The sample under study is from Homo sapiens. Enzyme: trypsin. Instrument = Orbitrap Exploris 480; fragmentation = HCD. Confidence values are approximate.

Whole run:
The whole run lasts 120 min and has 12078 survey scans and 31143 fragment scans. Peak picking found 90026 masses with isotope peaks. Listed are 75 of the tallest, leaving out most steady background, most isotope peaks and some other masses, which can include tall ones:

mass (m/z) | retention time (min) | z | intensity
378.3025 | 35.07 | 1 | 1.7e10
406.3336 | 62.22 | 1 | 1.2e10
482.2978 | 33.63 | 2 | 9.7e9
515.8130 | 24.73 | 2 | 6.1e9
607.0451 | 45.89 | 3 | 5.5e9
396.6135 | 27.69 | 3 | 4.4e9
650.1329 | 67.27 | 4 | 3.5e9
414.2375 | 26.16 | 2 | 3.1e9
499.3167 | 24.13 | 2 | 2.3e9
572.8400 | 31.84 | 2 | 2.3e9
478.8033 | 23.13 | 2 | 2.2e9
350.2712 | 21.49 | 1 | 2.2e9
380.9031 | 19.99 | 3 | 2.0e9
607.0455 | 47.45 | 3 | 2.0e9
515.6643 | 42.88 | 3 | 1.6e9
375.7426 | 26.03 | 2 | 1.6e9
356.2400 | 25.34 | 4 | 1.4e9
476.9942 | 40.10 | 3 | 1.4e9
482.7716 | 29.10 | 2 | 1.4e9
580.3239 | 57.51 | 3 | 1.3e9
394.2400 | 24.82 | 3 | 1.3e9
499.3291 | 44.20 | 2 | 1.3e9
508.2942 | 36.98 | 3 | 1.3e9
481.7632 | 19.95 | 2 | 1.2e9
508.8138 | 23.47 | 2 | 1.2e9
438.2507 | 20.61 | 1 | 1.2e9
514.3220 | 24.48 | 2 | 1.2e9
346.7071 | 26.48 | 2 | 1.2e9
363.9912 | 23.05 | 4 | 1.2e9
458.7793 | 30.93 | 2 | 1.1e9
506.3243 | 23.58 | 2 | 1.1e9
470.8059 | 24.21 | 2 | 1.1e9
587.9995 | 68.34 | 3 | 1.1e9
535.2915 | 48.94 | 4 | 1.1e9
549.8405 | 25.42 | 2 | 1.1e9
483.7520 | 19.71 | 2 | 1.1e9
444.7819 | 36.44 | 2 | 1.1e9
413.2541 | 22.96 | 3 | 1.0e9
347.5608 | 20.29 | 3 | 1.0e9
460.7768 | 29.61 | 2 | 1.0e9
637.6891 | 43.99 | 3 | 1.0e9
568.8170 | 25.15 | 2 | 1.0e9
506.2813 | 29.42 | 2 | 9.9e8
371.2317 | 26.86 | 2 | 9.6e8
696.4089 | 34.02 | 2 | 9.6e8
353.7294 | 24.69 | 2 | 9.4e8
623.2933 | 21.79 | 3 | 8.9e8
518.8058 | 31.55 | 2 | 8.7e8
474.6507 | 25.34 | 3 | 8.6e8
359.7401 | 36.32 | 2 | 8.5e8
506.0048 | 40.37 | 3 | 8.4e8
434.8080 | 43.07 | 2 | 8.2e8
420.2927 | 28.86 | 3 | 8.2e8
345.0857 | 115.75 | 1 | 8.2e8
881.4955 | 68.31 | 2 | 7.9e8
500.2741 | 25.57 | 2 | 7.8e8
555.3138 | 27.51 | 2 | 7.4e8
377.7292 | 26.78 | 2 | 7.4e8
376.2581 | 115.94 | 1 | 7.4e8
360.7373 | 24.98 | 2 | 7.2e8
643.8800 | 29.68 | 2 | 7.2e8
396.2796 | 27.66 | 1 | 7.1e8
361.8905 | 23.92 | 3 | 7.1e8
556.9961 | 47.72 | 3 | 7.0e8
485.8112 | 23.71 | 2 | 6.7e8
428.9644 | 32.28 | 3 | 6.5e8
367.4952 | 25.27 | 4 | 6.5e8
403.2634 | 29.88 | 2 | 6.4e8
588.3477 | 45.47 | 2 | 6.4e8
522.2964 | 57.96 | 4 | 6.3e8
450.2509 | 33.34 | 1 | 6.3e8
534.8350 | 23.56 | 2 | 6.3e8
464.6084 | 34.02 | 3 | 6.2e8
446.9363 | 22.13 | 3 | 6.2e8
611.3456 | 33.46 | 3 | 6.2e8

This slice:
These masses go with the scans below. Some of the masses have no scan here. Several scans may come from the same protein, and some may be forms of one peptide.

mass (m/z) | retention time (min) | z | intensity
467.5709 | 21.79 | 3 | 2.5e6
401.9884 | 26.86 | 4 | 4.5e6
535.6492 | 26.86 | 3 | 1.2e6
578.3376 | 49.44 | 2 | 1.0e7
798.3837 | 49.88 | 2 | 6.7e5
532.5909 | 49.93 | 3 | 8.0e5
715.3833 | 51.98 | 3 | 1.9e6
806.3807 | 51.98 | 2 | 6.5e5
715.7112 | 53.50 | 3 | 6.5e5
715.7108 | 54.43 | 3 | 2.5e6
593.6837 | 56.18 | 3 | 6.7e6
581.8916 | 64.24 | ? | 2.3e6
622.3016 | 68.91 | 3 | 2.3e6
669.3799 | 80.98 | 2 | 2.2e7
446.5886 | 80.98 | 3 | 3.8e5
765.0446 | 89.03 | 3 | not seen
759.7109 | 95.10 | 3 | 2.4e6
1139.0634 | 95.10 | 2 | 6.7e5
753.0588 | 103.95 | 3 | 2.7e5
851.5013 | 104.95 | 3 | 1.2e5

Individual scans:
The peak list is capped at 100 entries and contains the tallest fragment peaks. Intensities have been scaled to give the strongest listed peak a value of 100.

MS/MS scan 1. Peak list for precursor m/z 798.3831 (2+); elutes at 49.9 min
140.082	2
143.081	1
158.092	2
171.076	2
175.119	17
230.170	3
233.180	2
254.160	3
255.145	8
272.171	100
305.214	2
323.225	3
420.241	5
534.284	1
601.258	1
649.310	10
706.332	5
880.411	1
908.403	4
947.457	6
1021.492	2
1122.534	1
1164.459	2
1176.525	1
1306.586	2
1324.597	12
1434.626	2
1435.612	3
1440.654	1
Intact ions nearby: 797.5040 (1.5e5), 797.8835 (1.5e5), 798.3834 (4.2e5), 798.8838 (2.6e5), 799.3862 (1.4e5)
Identified fragments: 158.092 -> y1-NH3 | 175.119 -> y1 | 254.160 -> y2-H2O | 255.145 -> y2-NH3 | 272.171 -> y2 | 305.214 -> cleaved tag | 420.241 -> b1 | 534.284 -> b2 | 649.310 -> b3 | 706.332 -> b4 | 880.411 -> a5 | 908.403 -> b5 | 947.457 -> y8 | 1021.492 -> b6 | 1122.534 -> b7 | 1176.525 -> y10 | 1306.586 -> b9-H2O | 1324.597 -> b9
Proposed sequence: (+304.21)-DNDGW(+15.99)LTSDPR (fairly confident)
Protein: Fibrinogen beta chain (FGB, P02675)

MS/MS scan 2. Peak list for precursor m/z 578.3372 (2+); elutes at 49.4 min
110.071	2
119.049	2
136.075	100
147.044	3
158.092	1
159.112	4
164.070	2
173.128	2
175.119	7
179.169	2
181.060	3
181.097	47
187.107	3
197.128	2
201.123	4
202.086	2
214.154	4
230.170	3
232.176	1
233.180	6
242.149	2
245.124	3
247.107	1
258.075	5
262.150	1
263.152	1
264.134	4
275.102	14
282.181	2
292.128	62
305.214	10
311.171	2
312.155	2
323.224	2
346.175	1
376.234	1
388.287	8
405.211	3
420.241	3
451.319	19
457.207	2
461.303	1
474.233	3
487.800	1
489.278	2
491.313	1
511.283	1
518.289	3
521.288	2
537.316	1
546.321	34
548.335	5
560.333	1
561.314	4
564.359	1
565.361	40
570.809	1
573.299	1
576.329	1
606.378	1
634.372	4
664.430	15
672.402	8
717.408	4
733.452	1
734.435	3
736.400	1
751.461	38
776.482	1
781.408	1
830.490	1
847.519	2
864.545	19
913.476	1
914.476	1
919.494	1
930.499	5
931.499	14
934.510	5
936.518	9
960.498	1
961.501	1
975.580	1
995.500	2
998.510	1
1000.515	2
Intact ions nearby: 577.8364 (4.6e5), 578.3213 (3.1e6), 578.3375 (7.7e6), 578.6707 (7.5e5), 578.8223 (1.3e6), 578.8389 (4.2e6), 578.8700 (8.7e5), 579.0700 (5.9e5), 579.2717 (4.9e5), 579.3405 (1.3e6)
Identified fragments: 136.075 -> immonium Y | 159.112 -> internal-SV-CO | 173.128 -> internal-IS-CO | 187.107 -> internal-SV | 201.123 -> internal-IS | 214.154 -> internal-QI-CO | 242.149 -> internal-QI | 264.134 -> a2 | 275.102 -> b2-NH3 | 292.128 -> b2 | 305.214 -> cleaved tag | 376.234 -> y4²⁺ | 405.211 -> b3 | 451.319 -> y1 | 474.233 -> b4-H2O | 487.800 -> y6-H2O²⁺ | 548.335 -> y2-NH3 | 565.361 -> y2 | 573.299 -> b5-H2O | 664.430 -> y3 | 733.452 -> y4-H2O | 734.435 -> y4-NH3 | 751.461 -> y4 | 847.519 -> y5-NH3 | 864.545 -> y5 | 975.580 -> y6-NH3
Proposed sequence: YQISVNK(+304.21) (confident)
Protein: Fibrinogen beta chain (FGB, P02675)

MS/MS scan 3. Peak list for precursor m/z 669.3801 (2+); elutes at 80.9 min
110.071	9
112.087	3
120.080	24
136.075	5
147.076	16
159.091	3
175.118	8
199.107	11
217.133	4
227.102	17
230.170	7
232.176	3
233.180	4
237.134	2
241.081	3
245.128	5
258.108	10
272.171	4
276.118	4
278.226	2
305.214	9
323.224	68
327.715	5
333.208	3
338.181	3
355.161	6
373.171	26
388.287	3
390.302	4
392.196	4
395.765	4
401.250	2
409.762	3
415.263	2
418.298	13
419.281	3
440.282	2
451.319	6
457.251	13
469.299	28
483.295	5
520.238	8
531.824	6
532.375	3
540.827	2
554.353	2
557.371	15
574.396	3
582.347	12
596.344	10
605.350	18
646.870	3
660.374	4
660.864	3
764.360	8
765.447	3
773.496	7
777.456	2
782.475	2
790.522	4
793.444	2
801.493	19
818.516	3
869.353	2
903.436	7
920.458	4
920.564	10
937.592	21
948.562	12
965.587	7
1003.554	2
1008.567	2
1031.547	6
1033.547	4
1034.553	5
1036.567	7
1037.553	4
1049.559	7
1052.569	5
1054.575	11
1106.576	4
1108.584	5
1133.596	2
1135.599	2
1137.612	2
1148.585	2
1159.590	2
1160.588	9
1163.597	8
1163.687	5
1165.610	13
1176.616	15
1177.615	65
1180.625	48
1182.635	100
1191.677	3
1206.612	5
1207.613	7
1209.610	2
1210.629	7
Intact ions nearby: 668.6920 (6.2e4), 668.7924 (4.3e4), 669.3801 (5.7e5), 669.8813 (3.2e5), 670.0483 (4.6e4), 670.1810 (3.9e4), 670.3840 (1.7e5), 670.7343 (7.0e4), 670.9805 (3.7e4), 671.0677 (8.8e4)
Identified fragments: 112.087 -> immonium R-NH3 | 120.080 -> immonium F | 147.076 -> y1 | 258.108 -> y2-H2O | 276.118 -> y2 | 305.214 -> cleaved tag | 355.161 -> y3-H2O | 373.171 -> y3 | 390.302 -> a1 | 392.196 -> internal-PFF | 401.250 -> b4-NH3²⁺ | 409.762 -> b4²⁺ | 418.298 -> b1 | 483.295 -> b5²⁺ | 520.238 -> y4 | 531.824 -> b6²⁺ | 557.371 -> b2-NH3 | 574.396 -> b2 | 596.344 -> b7²⁺ | 660.374 -> prec-H2O²⁺ | 660.864 -> prec-NH3²⁺ | 764.360 -> y6 | 790.522 -> a4 | 801.493 -> b4-NH3 | 818.516 -> b4 | 903.436 -> y7-NH3 | 920.458 -> y7 | 937.592 -> a5 | 948.562 -> b5-NH3 | 965.587 -> b5 | 1163.687 -> a7 | 1191.677 -> b7
Proposed sequence: (+304.21)-IRPFFPQ(+0.98)Q (confident)
Protein: Fibrinogen beta chain (FGB, P02675)

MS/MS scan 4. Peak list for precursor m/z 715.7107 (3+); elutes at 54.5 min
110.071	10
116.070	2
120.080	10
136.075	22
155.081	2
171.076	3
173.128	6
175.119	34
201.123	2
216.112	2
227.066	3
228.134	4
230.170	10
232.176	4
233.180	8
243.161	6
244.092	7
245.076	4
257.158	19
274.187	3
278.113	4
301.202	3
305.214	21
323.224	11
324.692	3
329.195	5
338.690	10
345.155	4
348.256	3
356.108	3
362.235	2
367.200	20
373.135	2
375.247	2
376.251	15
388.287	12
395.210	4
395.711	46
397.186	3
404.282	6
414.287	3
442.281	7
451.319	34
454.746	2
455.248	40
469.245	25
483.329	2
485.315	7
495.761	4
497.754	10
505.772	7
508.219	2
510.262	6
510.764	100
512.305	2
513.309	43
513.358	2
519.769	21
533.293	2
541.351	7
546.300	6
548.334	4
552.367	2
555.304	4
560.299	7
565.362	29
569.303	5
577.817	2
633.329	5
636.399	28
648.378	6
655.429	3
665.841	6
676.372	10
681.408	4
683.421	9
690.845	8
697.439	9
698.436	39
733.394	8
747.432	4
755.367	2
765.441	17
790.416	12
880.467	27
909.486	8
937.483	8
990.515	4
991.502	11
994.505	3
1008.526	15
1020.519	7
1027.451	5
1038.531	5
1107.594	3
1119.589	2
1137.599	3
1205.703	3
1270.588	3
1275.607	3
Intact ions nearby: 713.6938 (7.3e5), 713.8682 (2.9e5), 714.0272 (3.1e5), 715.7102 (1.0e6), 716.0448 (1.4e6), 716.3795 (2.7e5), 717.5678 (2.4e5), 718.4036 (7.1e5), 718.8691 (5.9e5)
Identified fragments: 110.071 -> immonium H | 120.080 -> immonium F | 136.075 -> immonium Y | 173.128 -> internal-TV-CO | 201.123 -> internal-TV | 227.066 -> internal-N(+0.98)E-H2O | 228.134 -> internal-VQ | 244.092 -> internal-QN(+0.98) | 245.076 -> internal-N(+0.98)E | 257.158 -> b2²⁺ | 278.113 -> internal-YGG | 305.214 -> cleaved tag | 338.690 -> b3²⁺ | 348.256 -> a1 | 367.200 -> b4²⁺ | 373.135 -> internal-QN(+0.98)E | 376.251 -> b1 | 395.711 -> b5²⁺ | 451.319 -> y1 | 469.245 -> b6²⁺ | 485.315 -> a2 | 495.761 -> y6-H2O²⁺ | 510.764 -> b7-H2O²⁺ | 513.309 -> b2 | 519.769 -> b7²⁺ | 548.334 -> y2-NH3 | 560.299 -> b8-H2O²⁺ | 565.362 -> y2 | 569.303 -> b8²⁺ | 633.329 -> b9²⁺ | 636.399 -> y3 | 648.378 -> a3 | 676.372 -> b3 | 690.845 -> b10²⁺ | 733.394 -> b4 | 747.432 -> y4-H2O | 755.367 -> b11²⁺ | 765.441 -> y4 | 790.416 -> b5 | 880.467 -> y5 | 909.486 -> a6 | 937.483 -> b6 | 990.515 -> y6-H2O | 991.502 -> y6-NH3 | 1008.526 -> y6 | 1020.519 -> b7-H2O | 1038.531 -> b7 | 1107.594 -> y7 | 1119.589 -> b8-H2O | 1137.599 -> b8
Proposed sequence: (+304.21)-AHYGGFTVQN(+0.98)EANK(+304.21) (confident)
Protein: Fibrinogen beta chain (FGB, P02675)

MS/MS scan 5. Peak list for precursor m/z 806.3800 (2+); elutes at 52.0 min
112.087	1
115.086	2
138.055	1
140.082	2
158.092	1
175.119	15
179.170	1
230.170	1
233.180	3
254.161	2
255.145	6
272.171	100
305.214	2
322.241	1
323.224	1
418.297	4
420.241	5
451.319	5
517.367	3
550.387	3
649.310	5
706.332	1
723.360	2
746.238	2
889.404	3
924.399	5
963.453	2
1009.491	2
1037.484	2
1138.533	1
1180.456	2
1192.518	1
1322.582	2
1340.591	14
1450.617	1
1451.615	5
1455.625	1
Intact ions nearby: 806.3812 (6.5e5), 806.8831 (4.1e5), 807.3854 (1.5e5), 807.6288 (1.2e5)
Compared with scan 1, the neutral mass is about 15.99 Da heavier. The peaks in common include that scan's b1, b3, b4, y1 and y2. Shifted by that mass: that scan's b5 to 924.399, b6 to 1037.484, b7 to 1138.533, b9 to 1340.591, y8 to 963.453.
Identified fragments: 112.087 -> immonium R-NH3 | 158.092 -> y1-NH3 | 175.119 -> y1 | 254.161 -> y2-H2O | 255.145 -> y2-NH3 | 272.171 -> y2 | 305.214 -> cleaved tag | 420.241 -> b1 | 649.310 -> b3 | 706.332 -> b4 | 889.404 -> y7-NH3 | 924.399 -> b5 | 963.453 -> y8 | 1009.491 -> a6 | 1037.484 -> b6 | 1138.533 -> b7 | 1192.518 -> y10 | 1322.582 -> b9-H2O | 1340.591 -> b9
Proposed sequence: (+304.21)-DNDGW(+31.99)LTSDPR (fairly confident)
Protein: Fibrinogen beta chain (FGB, P02675)

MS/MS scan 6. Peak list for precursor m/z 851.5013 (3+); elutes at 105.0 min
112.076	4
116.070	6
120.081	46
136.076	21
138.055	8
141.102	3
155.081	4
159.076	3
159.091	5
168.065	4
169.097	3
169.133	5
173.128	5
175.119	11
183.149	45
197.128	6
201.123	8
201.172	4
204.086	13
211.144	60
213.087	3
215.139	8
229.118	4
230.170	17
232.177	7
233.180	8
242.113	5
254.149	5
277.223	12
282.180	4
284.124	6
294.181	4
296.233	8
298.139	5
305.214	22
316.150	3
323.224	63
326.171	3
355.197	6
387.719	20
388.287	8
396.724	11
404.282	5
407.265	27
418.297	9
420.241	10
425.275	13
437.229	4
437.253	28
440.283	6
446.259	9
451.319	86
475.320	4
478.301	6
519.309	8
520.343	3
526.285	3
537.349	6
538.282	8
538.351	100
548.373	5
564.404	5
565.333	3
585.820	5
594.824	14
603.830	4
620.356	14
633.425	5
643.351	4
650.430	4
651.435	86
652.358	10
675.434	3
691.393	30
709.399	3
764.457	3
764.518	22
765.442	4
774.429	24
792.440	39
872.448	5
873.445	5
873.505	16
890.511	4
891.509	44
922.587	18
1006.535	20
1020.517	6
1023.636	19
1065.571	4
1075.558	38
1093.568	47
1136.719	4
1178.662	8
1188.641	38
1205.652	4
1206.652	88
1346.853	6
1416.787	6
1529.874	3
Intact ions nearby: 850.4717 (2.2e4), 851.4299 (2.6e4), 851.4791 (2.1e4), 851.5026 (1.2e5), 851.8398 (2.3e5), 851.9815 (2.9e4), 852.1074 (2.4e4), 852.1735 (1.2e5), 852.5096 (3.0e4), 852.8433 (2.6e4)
Identified fragments: 159.076 -> internal-AS | 173.128 -> internal-VT-CO | 183.149 -> internal-LP-CO | 197.128 -> internal-IT-H2O | 201.123 -> internal-VT | 211.144 -> internal-LP | 215.139 -> internal-IT | 298.139 -> internal-TVD-H2O | 305.214 -> cleaved tag | 316.150 -> internal-TVD | 420.241 -> b1 | 425.275 -> internal-PLIT | 451.319 -> y1 | 519.309 -> b2 | 520.343 -> y2-H2O | 538.351 -> y2 | 620.356 -> b3 | 633.425 -> y3-H2O | 651.435 -> y3 | 691.393 -> b4 | 764.518 -> y4 | 774.429 -> b5-H2O | 792.440 -> b5 | 873.505 -> b6-H2O | 891.509 -> b6 | 922.587 -> y6 | 1006.535 -> b7 | 1023.636 -> y7 | 1065.571 -> a8 | 1075.558 -> b8-H2O | 1093.568 -> b8 | 1136.719 -> y8 | 1178.662 -> a9 | 1188.641 -> b9-H2O | 1206.652 -> b9 | 1346.853 -> y10 | 1416.787 -> b11 | 1529.874 -> b12
Proposed sequence: (+304.21)-DVTATVDSLPLITASILSK(+304.21) (confident)
Protein: Thymidine phosphorylase (TYMP, P19971)

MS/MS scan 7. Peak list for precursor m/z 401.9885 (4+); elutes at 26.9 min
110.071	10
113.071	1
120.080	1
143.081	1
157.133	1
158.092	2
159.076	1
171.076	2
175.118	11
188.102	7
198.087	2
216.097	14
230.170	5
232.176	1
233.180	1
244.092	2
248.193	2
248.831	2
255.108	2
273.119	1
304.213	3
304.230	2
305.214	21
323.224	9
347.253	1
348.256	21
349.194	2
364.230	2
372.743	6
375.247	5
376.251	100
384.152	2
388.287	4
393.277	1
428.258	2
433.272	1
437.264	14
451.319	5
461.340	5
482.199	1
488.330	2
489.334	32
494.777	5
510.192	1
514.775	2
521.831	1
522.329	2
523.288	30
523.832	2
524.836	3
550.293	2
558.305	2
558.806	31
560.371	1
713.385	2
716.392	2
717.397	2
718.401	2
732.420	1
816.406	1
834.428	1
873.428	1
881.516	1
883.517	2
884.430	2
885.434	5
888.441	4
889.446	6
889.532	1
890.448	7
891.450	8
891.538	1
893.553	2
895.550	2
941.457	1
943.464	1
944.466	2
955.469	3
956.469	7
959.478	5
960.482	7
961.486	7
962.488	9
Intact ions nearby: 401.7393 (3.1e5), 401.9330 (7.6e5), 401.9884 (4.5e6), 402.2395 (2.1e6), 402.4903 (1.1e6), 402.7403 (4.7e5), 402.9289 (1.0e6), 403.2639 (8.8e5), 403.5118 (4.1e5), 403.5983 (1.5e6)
Identified fragments: 110.071 -> immonium H | 158.092 -> y1-NH3 | 175.118 -> y1 | 244.092 -> internal-AGD | 248.831 -> y3³⁺ | 304.213 -> y2²⁺ | 305.214 -> cleaved tag | 348.256 -> a1 | 349.194 -> y6³⁺ | 364.230 -> y3-NH3²⁺ | 372.743 -> y3²⁺ | 376.251 -> b1 | 428.258 -> y4-H2O²⁺ | 437.264 -> y4²⁺ | 461.340 -> a2 | 489.334 -> b2 | 494.777 -> y5²⁺ | 514.775 -> y6-NH3²⁺ | 523.288 -> y6²⁺ | 550.293 -> y7-NH3²⁺ | 558.806 -> y7²⁺ | 560.371 -> b3 | 732.420 -> b5
Proposed sequence: (+304.21)-AIAGDEHK(+304.21)R (confident)
Protein: Serine/threonine-protein phosphatase 5 (PPP5C, P53041)

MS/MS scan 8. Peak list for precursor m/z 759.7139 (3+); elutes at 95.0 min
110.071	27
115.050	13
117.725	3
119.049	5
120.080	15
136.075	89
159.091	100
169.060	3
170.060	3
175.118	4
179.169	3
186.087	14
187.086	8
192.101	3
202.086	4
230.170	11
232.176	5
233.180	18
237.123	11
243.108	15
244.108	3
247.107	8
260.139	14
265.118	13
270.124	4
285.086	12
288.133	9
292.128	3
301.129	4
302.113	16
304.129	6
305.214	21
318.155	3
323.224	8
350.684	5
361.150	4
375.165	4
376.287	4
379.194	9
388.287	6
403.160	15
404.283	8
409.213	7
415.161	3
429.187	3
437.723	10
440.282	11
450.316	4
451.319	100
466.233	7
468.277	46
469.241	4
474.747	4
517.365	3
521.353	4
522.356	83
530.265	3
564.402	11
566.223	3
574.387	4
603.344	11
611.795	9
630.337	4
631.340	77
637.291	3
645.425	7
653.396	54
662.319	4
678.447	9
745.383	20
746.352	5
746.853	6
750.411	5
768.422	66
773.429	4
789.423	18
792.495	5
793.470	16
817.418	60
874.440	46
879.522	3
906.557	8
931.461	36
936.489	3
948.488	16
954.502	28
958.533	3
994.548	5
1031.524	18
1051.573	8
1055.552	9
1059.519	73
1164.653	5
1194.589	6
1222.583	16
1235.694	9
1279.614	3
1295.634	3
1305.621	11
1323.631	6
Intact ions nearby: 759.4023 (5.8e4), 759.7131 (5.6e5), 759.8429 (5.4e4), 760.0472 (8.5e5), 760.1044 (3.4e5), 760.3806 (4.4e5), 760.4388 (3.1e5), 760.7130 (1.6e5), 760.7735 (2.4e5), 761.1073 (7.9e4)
Identified fragments: 115.050 -> internal-GG | 136.075 -> immonium Y | 159.091 -> immonium W | 186.087 -> internal-GQ | 237.123 -> internal-YT-CO | 243.108 -> internal-GGQ | 244.108 -> internal-WG | 247.107 -> internal-YT-H2O | 260.139 -> internal-TW-CO | 265.118 -> internal-YT | 270.124 -> internal-TW-H2O | 288.133 -> internal-TW | 292.128 -> internal-QY | 301.129 -> internal-WGG | 302.113 -> internal-WD | 305.214 -> cleaved tag | 403.160 -> internal-TWD | 429.187 -> internal-WGGQ | 440.282 -> a1 | 451.319 -> y1 | 468.277 -> b1 | 469.241 -> y5-NH3²⁺ | 522.356 -> y2 | 566.223 -> internal-YTWD | 603.344 -> a2 | 631.340 -> b2 | 653.396 -> y3 | 750.411 -> y4-H2O | 768.422 -> y4 | 789.423 -> a3 | 817.418 -> b3 | 874.440 -> b4 | 931.461 -> b5 | 936.489 -> y5-H2O | 954.502 -> y5 | 1031.524 -> a6 | 1055.552 -> y6 | 1059.519 -> b6 | 1194.589 -> a7 | 1222.583 -> b7 | 1295.634 -> a8 | 1305.621 -> b8-H2O | 1323.631 -> b8
Proposed sequence: (+304.21)-YYWGGQYTWDMAK(+304.21) (confident)
Protein: Fibrinogen beta chain (FGB, P02675)

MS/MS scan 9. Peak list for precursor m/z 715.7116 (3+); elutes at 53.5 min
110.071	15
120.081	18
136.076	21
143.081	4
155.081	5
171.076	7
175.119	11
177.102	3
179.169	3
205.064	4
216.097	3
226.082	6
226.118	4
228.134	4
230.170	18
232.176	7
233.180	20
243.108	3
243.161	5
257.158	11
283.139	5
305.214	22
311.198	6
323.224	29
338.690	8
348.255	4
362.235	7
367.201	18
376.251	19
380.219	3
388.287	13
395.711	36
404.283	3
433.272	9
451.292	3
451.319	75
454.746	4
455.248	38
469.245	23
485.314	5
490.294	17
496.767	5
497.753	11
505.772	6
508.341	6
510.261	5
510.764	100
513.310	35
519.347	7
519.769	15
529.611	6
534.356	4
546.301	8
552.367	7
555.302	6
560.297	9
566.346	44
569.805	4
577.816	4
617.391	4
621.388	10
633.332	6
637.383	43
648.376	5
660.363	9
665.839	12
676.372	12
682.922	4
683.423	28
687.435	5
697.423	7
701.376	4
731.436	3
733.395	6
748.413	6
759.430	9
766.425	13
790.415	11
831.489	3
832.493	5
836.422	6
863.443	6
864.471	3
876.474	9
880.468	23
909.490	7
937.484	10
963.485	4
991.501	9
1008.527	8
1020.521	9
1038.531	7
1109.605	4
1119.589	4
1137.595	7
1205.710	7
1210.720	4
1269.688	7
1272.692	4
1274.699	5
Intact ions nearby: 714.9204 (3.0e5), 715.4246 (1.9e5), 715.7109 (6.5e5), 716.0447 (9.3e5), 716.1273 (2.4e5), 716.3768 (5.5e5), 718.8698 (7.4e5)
Same precursor as scan 4. A modification may sit on another residue here, which would move the fragments between the two sites. The peaks in common include scan 4's b6²⁺, b7, b7²⁺, b8, b9²⁺, y1, y5 and y6.
Identified fragments: 110.071 -> immonium H | 120.081 -> immonium F | 136.076 -> immonium Y | 228.134 -> internal-VQ | 243.108 -> internal-QN | 257.158 -> b2²⁺ | 305.214 -> cleaved tag | 338.690 -> b3²⁺ | 348.255 -> a1 | 367.201 -> b4²⁺ | 376.251 -> b1 | 395.711 -> b5²⁺ | 451.319 -> y1 | 469.245 -> b6²⁺ | 485.314 -> a2 | 510.764 -> b7-H2O²⁺ | 513.310 -> b2 | 519.769 -> b7²⁺ | 560.297 -> b8-H2O²⁺ | 566.346 -> y2 | 633.332 -> b9²⁺ | 637.383 -> y3 | 648.376 -> a3 | 676.372 -> b3 | 733.395 -> b4 | 748.413 -> y4-H2O | 766.425 -> y4 | 790.415 -> b5 | 863.443 -> y5-NH3 | 880.468 -> y5 | 909.490 -> a6 | 937.484 -> b6 | 991.501 -> y6-NH3 | 1008.527 -> y6 | 1020.521 -> b7-H2O | 1038.531 -> b7 | 1109.605 -> a8 | 1119.589 -> b8-H2O | 1137.595 -> b8
Proposed sequence: (+304.21)-AHYGGFTVQNEAN(+0.98)K(+304.21) (confident)
Protein: Fibrinogen beta chain (FGB, P02675)

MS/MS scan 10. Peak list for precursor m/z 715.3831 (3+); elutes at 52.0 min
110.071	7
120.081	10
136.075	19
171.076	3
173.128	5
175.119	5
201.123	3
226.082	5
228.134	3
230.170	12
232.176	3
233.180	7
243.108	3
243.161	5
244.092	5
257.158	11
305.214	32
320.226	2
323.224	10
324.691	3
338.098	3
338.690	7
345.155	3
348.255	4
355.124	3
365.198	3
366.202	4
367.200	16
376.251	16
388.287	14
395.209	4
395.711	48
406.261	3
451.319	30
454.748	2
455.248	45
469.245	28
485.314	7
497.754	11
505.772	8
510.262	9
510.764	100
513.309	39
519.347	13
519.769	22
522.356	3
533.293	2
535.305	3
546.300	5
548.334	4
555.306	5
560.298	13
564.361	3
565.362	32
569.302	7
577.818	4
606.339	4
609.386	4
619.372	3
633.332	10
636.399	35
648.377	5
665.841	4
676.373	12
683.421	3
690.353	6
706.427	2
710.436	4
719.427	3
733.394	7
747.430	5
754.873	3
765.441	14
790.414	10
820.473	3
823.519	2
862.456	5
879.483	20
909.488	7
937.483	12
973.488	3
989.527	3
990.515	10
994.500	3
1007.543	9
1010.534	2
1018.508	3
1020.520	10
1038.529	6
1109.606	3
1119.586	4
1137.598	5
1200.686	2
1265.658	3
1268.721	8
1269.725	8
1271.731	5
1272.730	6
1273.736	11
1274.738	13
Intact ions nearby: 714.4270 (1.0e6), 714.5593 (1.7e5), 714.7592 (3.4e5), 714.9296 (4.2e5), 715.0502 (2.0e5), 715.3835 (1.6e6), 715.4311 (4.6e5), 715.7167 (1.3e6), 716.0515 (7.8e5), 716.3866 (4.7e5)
Relative to scan 4, the neutral mass is about 0.98 Da lighter. Recurring here: that scan's b7²⁺, b8, b8²⁺, b9²⁺, y1, y2, y3 and y4. Shifted by that mass, divided by the ion's charge: scan 4's b10²⁺ to 690.353, b11²⁺ to 754.873, y5 to 879.483, y6 to 1007.543.
Identified fragments: 110.071 -> immonium H | 120.081 -> immonium F | 136.075 -> immonium Y | 173.128 -> internal-TV-CO | 201.123 -> internal-TV | 226.082 -> internal-NE-H2O | 228.134 -> internal-VQ | 243.108 -> internal-QN | 244.092 -> internal-NE | 257.158 -> b2²⁺ | 305.214 -> cleaved tag | 338.690 -> b3²⁺ | 348.255 -> a1 | 367.200 -> b4²⁺ | 376.251 -> b1 | 395.711 -> b5²⁺ | 451.319 -> y1 | 469.245 -> b6²⁺ | 485.314 -> a2 | 510.764 -> b7-H2O²⁺ | 513.309 -> b2 | 519.769 -> b7²⁺ | 548.334 -> y2-NH3 | 560.298 -> b8-H2O²⁺ | 565.362 -> y2 | 569.302 -> b8²⁺ | 619.372 -> y3-NH3 | 633.332 -> b9²⁺ | 636.399 -> y3 | 648.377 -> a3 | 676.373 -> b3 | 690.353 -> b10²⁺ | 733.394 -> b4 | 747.430 -> y4-H2O | 754.873 -> b11²⁺ | 765.441 -> y4 | 790.414 -> b5 | 862.456 -> y5-NH3 | 879.483 -> y5 | 909.488 -> a6 | 937.483 -> b6 | 989.527 -> y6-H2O | 990.515 -> y6-NH3 | 1007.543 -> y6 | 1010.534 -> a7 | 1020.520 -> b7-H2O | 1038.529 -> b7 | 1109.606 -> a8 | 1119.586 -> b8-H2O | 1137.598 -> b8 | 1265.658 -> b9
Proposed sequence: (+304.21)-AHYGGFTVQNEANK(+304.21) (confident)
Protein: Fibrinogen beta chain (FGB, P02675)

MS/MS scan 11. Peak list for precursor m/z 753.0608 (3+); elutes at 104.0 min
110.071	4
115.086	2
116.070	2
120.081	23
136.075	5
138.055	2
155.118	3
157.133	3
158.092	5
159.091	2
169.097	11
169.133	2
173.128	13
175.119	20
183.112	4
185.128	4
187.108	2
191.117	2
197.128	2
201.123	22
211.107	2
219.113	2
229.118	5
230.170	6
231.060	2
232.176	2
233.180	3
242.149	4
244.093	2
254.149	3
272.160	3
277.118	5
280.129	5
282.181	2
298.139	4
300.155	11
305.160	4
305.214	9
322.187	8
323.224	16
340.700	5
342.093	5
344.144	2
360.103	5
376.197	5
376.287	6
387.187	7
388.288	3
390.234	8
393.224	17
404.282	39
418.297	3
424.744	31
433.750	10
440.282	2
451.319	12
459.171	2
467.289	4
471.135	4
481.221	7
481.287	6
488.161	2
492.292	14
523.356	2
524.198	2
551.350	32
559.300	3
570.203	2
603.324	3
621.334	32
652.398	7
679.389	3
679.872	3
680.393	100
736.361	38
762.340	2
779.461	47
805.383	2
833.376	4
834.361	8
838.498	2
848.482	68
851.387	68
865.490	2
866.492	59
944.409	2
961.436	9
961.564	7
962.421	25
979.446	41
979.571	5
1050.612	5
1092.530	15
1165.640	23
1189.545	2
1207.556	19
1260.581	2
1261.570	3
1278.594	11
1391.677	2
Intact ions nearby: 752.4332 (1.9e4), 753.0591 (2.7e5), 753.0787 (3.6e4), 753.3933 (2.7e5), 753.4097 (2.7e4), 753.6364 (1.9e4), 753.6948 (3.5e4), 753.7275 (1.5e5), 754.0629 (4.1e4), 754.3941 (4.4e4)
Identified fragments: 120.081 -> immonium F | 157.133 -> internal-LA-CO | 158.092 -> y1-NH3 | 169.097 -> internal-VS-H2O | 173.128 -> internal-SL-CO | 175.119 -> y1 | 183.112 -> internal-SL-H2O | 185.128 -> internal-LA | 187.108 -> internal-VS | 191.117 -> internal-AF-CO | 201.123 -> internal-SL | 211.107 -> internal-EV-H2O | 219.113 -> internal-AF | 229.118 -> internal-EV | 231.060 -> internal-N(+0.98)D | 242.149 -> internal-LQ | 244.093 -> internal-QN(+0.98) | 254.149 -> internal-SLA-H2O | 272.160 -> internal-SLA | 277.118 -> internal-FE | 300.155 -> internal-LAD | 305.160 -> y2-NH3 | 305.214 -> cleaved tag | 322.187 -> y2 | 342.093 -> internal-N(+0.98)DE-H2O | 344.144 -> internal-DEV | 360.103 -> internal-N(+0.98)DE | 376.197 -> y3-NH3 | 376.287 -> a1 | 387.187 -> internal-SLAD | 393.224 -> y3 | 404.282 -> b1 | 459.171 -> internal-N(+0.98)DEV | 481.221 -> y8-H2O²⁺ | 488.161 -> internal-QN(+0.98)DE | 492.292 -> y4 | 523.356 -> a2 | 551.350 -> b2 | 603.324 -> y5-H2O | 621.334 -> y5 | 652.398 -> a3 | 680.393 -> b3 | 736.361 -> y6 | 779.461 -> b4 | 833.376 -> y7-H2O | 834.361 -> y7-NH3 | 838.498 -> a5 | 848.482 -> b5-H2O | 851.387 -> y7 | 866.492 -> b5 | 961.436 -> y8-H2O | 961.564 -> b6-H2O | 962.421 -> y8-NH3 | 979.446 -> y8 | 979.571 -> b6 | 1050.612 -> b7 | 1092.530 -> y9 | 1165.640 -> b8 | 1189.545 -> y10-H2O | 1207.556 -> y10 | 1260.581 -> y11-H2O | 1261.570 -> y11-NH3 | 1278.594 -> y11 | 1391.677 -> y12
Proposed sequence: (+304.21)-VFEVSLADLQN(+0.98)DEVAFR (confident)
Protein: Small ribosomal subunit protein eS1 (RPS3A, P61247)

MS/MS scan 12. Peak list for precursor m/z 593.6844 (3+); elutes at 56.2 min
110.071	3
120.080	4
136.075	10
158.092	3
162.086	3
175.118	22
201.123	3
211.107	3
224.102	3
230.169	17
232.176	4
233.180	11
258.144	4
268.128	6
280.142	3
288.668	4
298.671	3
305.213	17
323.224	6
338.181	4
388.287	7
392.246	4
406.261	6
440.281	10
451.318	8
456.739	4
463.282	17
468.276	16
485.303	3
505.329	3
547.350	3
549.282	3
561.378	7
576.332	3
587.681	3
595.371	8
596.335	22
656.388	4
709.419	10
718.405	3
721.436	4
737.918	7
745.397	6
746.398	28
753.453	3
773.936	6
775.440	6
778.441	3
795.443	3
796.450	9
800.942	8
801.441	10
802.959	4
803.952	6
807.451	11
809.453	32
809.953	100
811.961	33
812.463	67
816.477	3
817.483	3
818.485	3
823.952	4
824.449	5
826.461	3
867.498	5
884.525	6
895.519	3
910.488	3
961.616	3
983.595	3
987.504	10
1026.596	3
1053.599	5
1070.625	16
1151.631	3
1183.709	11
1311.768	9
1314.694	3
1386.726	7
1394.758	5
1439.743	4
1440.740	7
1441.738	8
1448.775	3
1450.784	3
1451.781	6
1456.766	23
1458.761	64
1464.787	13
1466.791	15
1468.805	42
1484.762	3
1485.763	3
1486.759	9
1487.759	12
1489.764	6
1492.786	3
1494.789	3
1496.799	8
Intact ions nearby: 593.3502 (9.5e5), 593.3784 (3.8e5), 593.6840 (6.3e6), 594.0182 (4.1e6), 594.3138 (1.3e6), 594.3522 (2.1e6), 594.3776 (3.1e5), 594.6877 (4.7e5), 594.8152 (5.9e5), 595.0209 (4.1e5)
Identified fragments: 136.075 -> immonium Y | 158.092 -> y1-NH3 | 175.118 -> y1 | 305.213 -> cleaved tag | 338.181 -> y2 | 440.281 -> a1 | 468.276 -> b1 | 587.681 -> prec-H2O³⁺ | 596.335 -> b2 | 656.388 -> y8²⁺ | 709.419 -> b3 | 721.436 -> b7²⁺ | 753.453 -> y3-NH3 | 778.441 -> b4-H2O | 796.450 -> b4 | 802.959 -> b8²⁺ | 867.498 -> y4-NH3 | 884.525 -> y4 | 895.519 -> b5 | 983.595 -> y5 | 1053.599 -> y6-NH3 | 1070.625 -> y6 | 1183.709 -> y7 | 1311.768 -> y8
Proposed sequence: (+304.21)-YQISVNK(+304.21)YR (confident)
Protein: Fibrinogen beta chain (FGB, P02675)

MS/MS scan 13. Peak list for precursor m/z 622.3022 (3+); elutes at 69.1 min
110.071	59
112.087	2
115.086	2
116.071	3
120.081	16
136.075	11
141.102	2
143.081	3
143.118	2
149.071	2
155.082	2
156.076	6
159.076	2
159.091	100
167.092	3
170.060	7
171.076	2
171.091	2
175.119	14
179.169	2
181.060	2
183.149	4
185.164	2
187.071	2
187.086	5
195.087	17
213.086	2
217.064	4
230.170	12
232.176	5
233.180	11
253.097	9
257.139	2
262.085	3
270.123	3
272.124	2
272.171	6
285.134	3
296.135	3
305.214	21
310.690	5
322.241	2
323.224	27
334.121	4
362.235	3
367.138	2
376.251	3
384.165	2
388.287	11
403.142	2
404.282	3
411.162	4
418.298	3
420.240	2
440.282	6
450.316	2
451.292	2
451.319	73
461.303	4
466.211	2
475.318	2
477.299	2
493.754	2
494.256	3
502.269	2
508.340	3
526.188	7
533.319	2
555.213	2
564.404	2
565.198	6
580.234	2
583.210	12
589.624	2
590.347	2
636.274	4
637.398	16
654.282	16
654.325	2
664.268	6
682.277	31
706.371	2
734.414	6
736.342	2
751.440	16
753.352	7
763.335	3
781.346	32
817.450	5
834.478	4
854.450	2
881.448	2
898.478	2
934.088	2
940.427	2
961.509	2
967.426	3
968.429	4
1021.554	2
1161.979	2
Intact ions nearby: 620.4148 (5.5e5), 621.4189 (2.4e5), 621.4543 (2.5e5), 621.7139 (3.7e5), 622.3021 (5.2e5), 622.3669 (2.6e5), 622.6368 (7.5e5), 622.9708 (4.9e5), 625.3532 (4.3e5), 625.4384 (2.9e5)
Identified fragments: 110.071 -> immonium H | 159.076 -> internal-GT | 159.091 -> immonium W | 167.092 -> a2 | 195.087 -> b2 | 262.085 -> internal-M(+15.99)N | 272.124 -> internal-DGV | 296.135 -> b3 | 305.214 -> cleaved tag | 310.690 -> y2-NH3²⁺ | 334.121 -> internal-WM(+15.99) | 411.162 -> b4 | 451.319 -> y1 | 526.188 -> b5 | 555.213 -> a6 | 565.198 -> b6-H2O | 583.210 -> b6 | 637.398 -> y2 | 654.282 -> a7 | 664.268 -> b7-H2O | 682.277 -> b7 | 734.414 -> y3-NH3 | 751.440 -> y3 | 753.352 -> a8 | 763.335 -> b8-H2O | 781.346 -> b8 | 834.478 -> y4-CH4SO | 881.448 -> y4-NH3 | 898.478 -> y4 | 967.426 -> b9
Proposed sequence: HGTDDGVVWM(+15.99)NWK(+304.21) (confident)
Protein: Fibrinogen beta chain (FGB, P02675)

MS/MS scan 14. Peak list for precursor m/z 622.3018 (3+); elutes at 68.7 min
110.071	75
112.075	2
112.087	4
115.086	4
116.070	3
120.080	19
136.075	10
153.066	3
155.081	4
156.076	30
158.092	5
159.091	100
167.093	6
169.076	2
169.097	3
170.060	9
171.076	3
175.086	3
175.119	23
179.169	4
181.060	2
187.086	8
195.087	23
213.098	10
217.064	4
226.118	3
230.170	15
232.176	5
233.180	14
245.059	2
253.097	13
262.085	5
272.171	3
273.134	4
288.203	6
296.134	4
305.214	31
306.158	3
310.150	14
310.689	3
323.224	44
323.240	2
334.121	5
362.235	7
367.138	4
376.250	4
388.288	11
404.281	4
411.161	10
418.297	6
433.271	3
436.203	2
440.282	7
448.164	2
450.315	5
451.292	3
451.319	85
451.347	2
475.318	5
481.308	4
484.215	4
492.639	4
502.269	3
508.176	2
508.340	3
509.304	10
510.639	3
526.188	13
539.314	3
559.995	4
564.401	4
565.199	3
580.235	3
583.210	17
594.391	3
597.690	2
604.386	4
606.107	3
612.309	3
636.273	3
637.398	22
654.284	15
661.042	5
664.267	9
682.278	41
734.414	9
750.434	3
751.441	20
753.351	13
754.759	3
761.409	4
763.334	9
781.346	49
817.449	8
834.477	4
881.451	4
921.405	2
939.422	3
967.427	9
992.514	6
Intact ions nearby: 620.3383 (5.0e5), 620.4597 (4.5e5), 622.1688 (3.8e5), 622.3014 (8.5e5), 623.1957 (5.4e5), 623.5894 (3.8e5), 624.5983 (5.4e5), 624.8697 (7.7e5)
The same precursor as scan 13 and at about the same time. Recurring here: that scan's b5, b6, b7, b8, b9, y1, y2 and y3.
Identified fragments: 110.071 -> immonium H | 159.091 -> immonium W | 167.093 -> a2 | 195.087 -> b2 | 262.085 -> internal-M(+15.99)N | 296.134 -> b3 | 305.214 -> cleaved tag | 310.689 -> y2-NH3²⁺ | 334.121 -> internal-WM(+15.99) | 411.161 -> b4 | 448.164 -> internal-WM(+15.99)N | 451.319 -> y1 | 484.215 -> b9²⁺ | 508.176 -> b5-H2O | 526.188 -> b5 | 565.199 -> b6-H2O | 583.210 -> b6 | 637.398 -> y2 | 654.284 -> a7 | 664.267 -> b7-H2O | 682.278 -> b7 | 734.414 -> y3-NH3 | 751.441 -> y3 | 753.351 -> a8 | 763.334 -> b8-H2O | 781.346 -> b8 | 834.477 -> y4-CH4SO | 881.451 -> y4-NH3 | 967.427 -> b9
Proposed sequence: HGTDDGVVWM(+15.99)NWK(+304.21) (confident)
Protein: Fibrinogen beta chain (FGB, P02675)

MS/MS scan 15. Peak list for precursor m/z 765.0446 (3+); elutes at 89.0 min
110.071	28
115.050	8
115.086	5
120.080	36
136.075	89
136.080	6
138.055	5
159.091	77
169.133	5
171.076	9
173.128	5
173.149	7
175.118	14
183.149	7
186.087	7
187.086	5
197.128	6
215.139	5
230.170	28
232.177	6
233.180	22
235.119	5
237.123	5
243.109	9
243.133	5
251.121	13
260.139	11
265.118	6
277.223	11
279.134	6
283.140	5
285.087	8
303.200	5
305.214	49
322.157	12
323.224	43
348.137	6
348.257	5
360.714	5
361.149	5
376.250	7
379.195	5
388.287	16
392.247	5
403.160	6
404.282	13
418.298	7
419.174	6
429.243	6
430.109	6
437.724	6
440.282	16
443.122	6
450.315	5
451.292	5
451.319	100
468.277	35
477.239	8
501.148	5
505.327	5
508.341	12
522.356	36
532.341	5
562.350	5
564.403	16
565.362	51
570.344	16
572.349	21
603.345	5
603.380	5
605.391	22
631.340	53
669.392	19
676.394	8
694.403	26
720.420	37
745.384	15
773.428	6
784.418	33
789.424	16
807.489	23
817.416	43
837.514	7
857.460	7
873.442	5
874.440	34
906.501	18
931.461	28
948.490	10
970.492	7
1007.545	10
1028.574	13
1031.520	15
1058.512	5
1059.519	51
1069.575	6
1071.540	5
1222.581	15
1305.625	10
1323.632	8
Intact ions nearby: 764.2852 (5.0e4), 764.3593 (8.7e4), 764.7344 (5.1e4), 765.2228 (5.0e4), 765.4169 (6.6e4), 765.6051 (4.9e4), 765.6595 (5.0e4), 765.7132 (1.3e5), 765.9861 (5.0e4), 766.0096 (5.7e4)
Compared with scan 8, this peptide measures about 15.99 Da heavier. Recurring here: that scan's b3, b4, b5, b6, b7, b8, y1 and y2. Moved by the same mass: that scan's y3 to 669.392, y4 to 784.418, y5 to 970.492, y6 to 1071.540.
Identified fragments: 115.050 -> internal-GG | 136.075 -> immonium Y | 159.091 -> immonium W | 186.087 -> internal-GQ | 237.123 -> internal-YT-CO | 243.109 -> internal-GGQ | 265.118 -> internal-YT | 305.214 -> cleaved tag | 403.160 -> internal-TWD | 440.282 -> a1 | 451.319 -> y1 | 468.277 -> b1 | 477.239 -> y5-NH3²⁺ | 505.327 -> y2-NH3 | 522.356 -> y2 | 603.345 -> a2 | 605.391 -> y3-CH4SO | 631.340 -> b2 | 669.392 -> y3 | 720.420 -> y4-CH4SO | 784.418 -> y4 | 789.424 -> a3 | 817.416 -> b3 | 874.440 -> b4 | 906.501 -> y5-CH4SO | 931.461 -> b5 | 970.492 -> y5 | 1007.545 -> y6-CH4SO | 1031.520 -> a6 | 1059.519 -> b6 | 1071.540 -> y6 | 1222.581 -> b7 | 1305.625 -> b8-H2O | 1323.632 -> b8
Proposed sequence: (+304.21)-YYWGGQYTWDM(+15.99)AK(+304.21) (confident)
Protein: Fibrinogen beta chain (FGB, P02675)

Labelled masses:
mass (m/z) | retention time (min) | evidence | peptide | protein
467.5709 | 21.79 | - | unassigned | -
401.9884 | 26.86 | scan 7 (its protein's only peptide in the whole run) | (+304.21)-AIAGDEHK(+304.21)R | PPP5C (rests on one peptide)
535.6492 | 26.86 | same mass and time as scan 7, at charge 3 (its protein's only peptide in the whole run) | (+304.21)-AIAGDEHK(+304.21)R | PPP5C (rests on one peptide)
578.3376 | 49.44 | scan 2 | YQISVNK(+304.21) | FGB
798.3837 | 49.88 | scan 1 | (+304.21)-DNDGW(+15.99)LTSDPR | FGB
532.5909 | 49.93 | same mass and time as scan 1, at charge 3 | (+304.21)-DNDGW(+15.99)LTSDPR | FGB
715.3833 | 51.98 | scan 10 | (+304.21)-AHYGGFTVQNEANK(+304.21) | FGB
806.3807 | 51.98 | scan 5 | (+304.21)-DNDGW(+31.99)LTSDPR | FGB
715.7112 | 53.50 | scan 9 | (+304.21)-AHYGGFTVQNEAN(+0.98)K(+304.21) | FGB
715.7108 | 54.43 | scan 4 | (+304.21)-AHYGGFTVQN(+0.98)EANK(+304.21) | FGB
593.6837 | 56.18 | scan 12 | (+304.21)-YQISVNK(+304.21)YR | FGB
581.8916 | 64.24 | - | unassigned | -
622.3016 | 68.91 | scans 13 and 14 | HGTDDGVVWM(+15.99)NWK(+304.21) | FGB
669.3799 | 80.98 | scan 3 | (+304.21)-IRPFFPQ(+0.98)Q | FGB
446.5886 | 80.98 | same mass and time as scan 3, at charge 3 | (+304.21)-IRPFFPQ(+0.98)Q | FGB
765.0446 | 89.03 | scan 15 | (+304.21)-YYWGGQYTWDM(+15.99)AK(+304.21) | FGB
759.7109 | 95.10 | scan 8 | (+304.21)-YYWGGQYTWDMAK(+304.21) | FGB
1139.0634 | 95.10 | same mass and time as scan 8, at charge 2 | (+304.21)-YYWGGQYTWDMAK(+304.21) | FGB
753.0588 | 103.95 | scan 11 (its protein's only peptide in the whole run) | (+304.21)-VFEVSLADLQN(+0.98)DEVAFR | RPS3A (rests on one peptide)
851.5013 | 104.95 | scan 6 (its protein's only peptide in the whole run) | (+304.21)-DVTATVDSLPLITASILSK(+304.21) | TYMP (rests on one peptide)

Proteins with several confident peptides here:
- Scans 1, 2, 3, 4, 5, 8, 9, 10, 12, 13, 14 and 15: 7 peptides of Fibrinogen beta chain (FGB, P02675). These scans cover residues 354-376, 411-421, 446-471 and 484-491 of its 491 residues.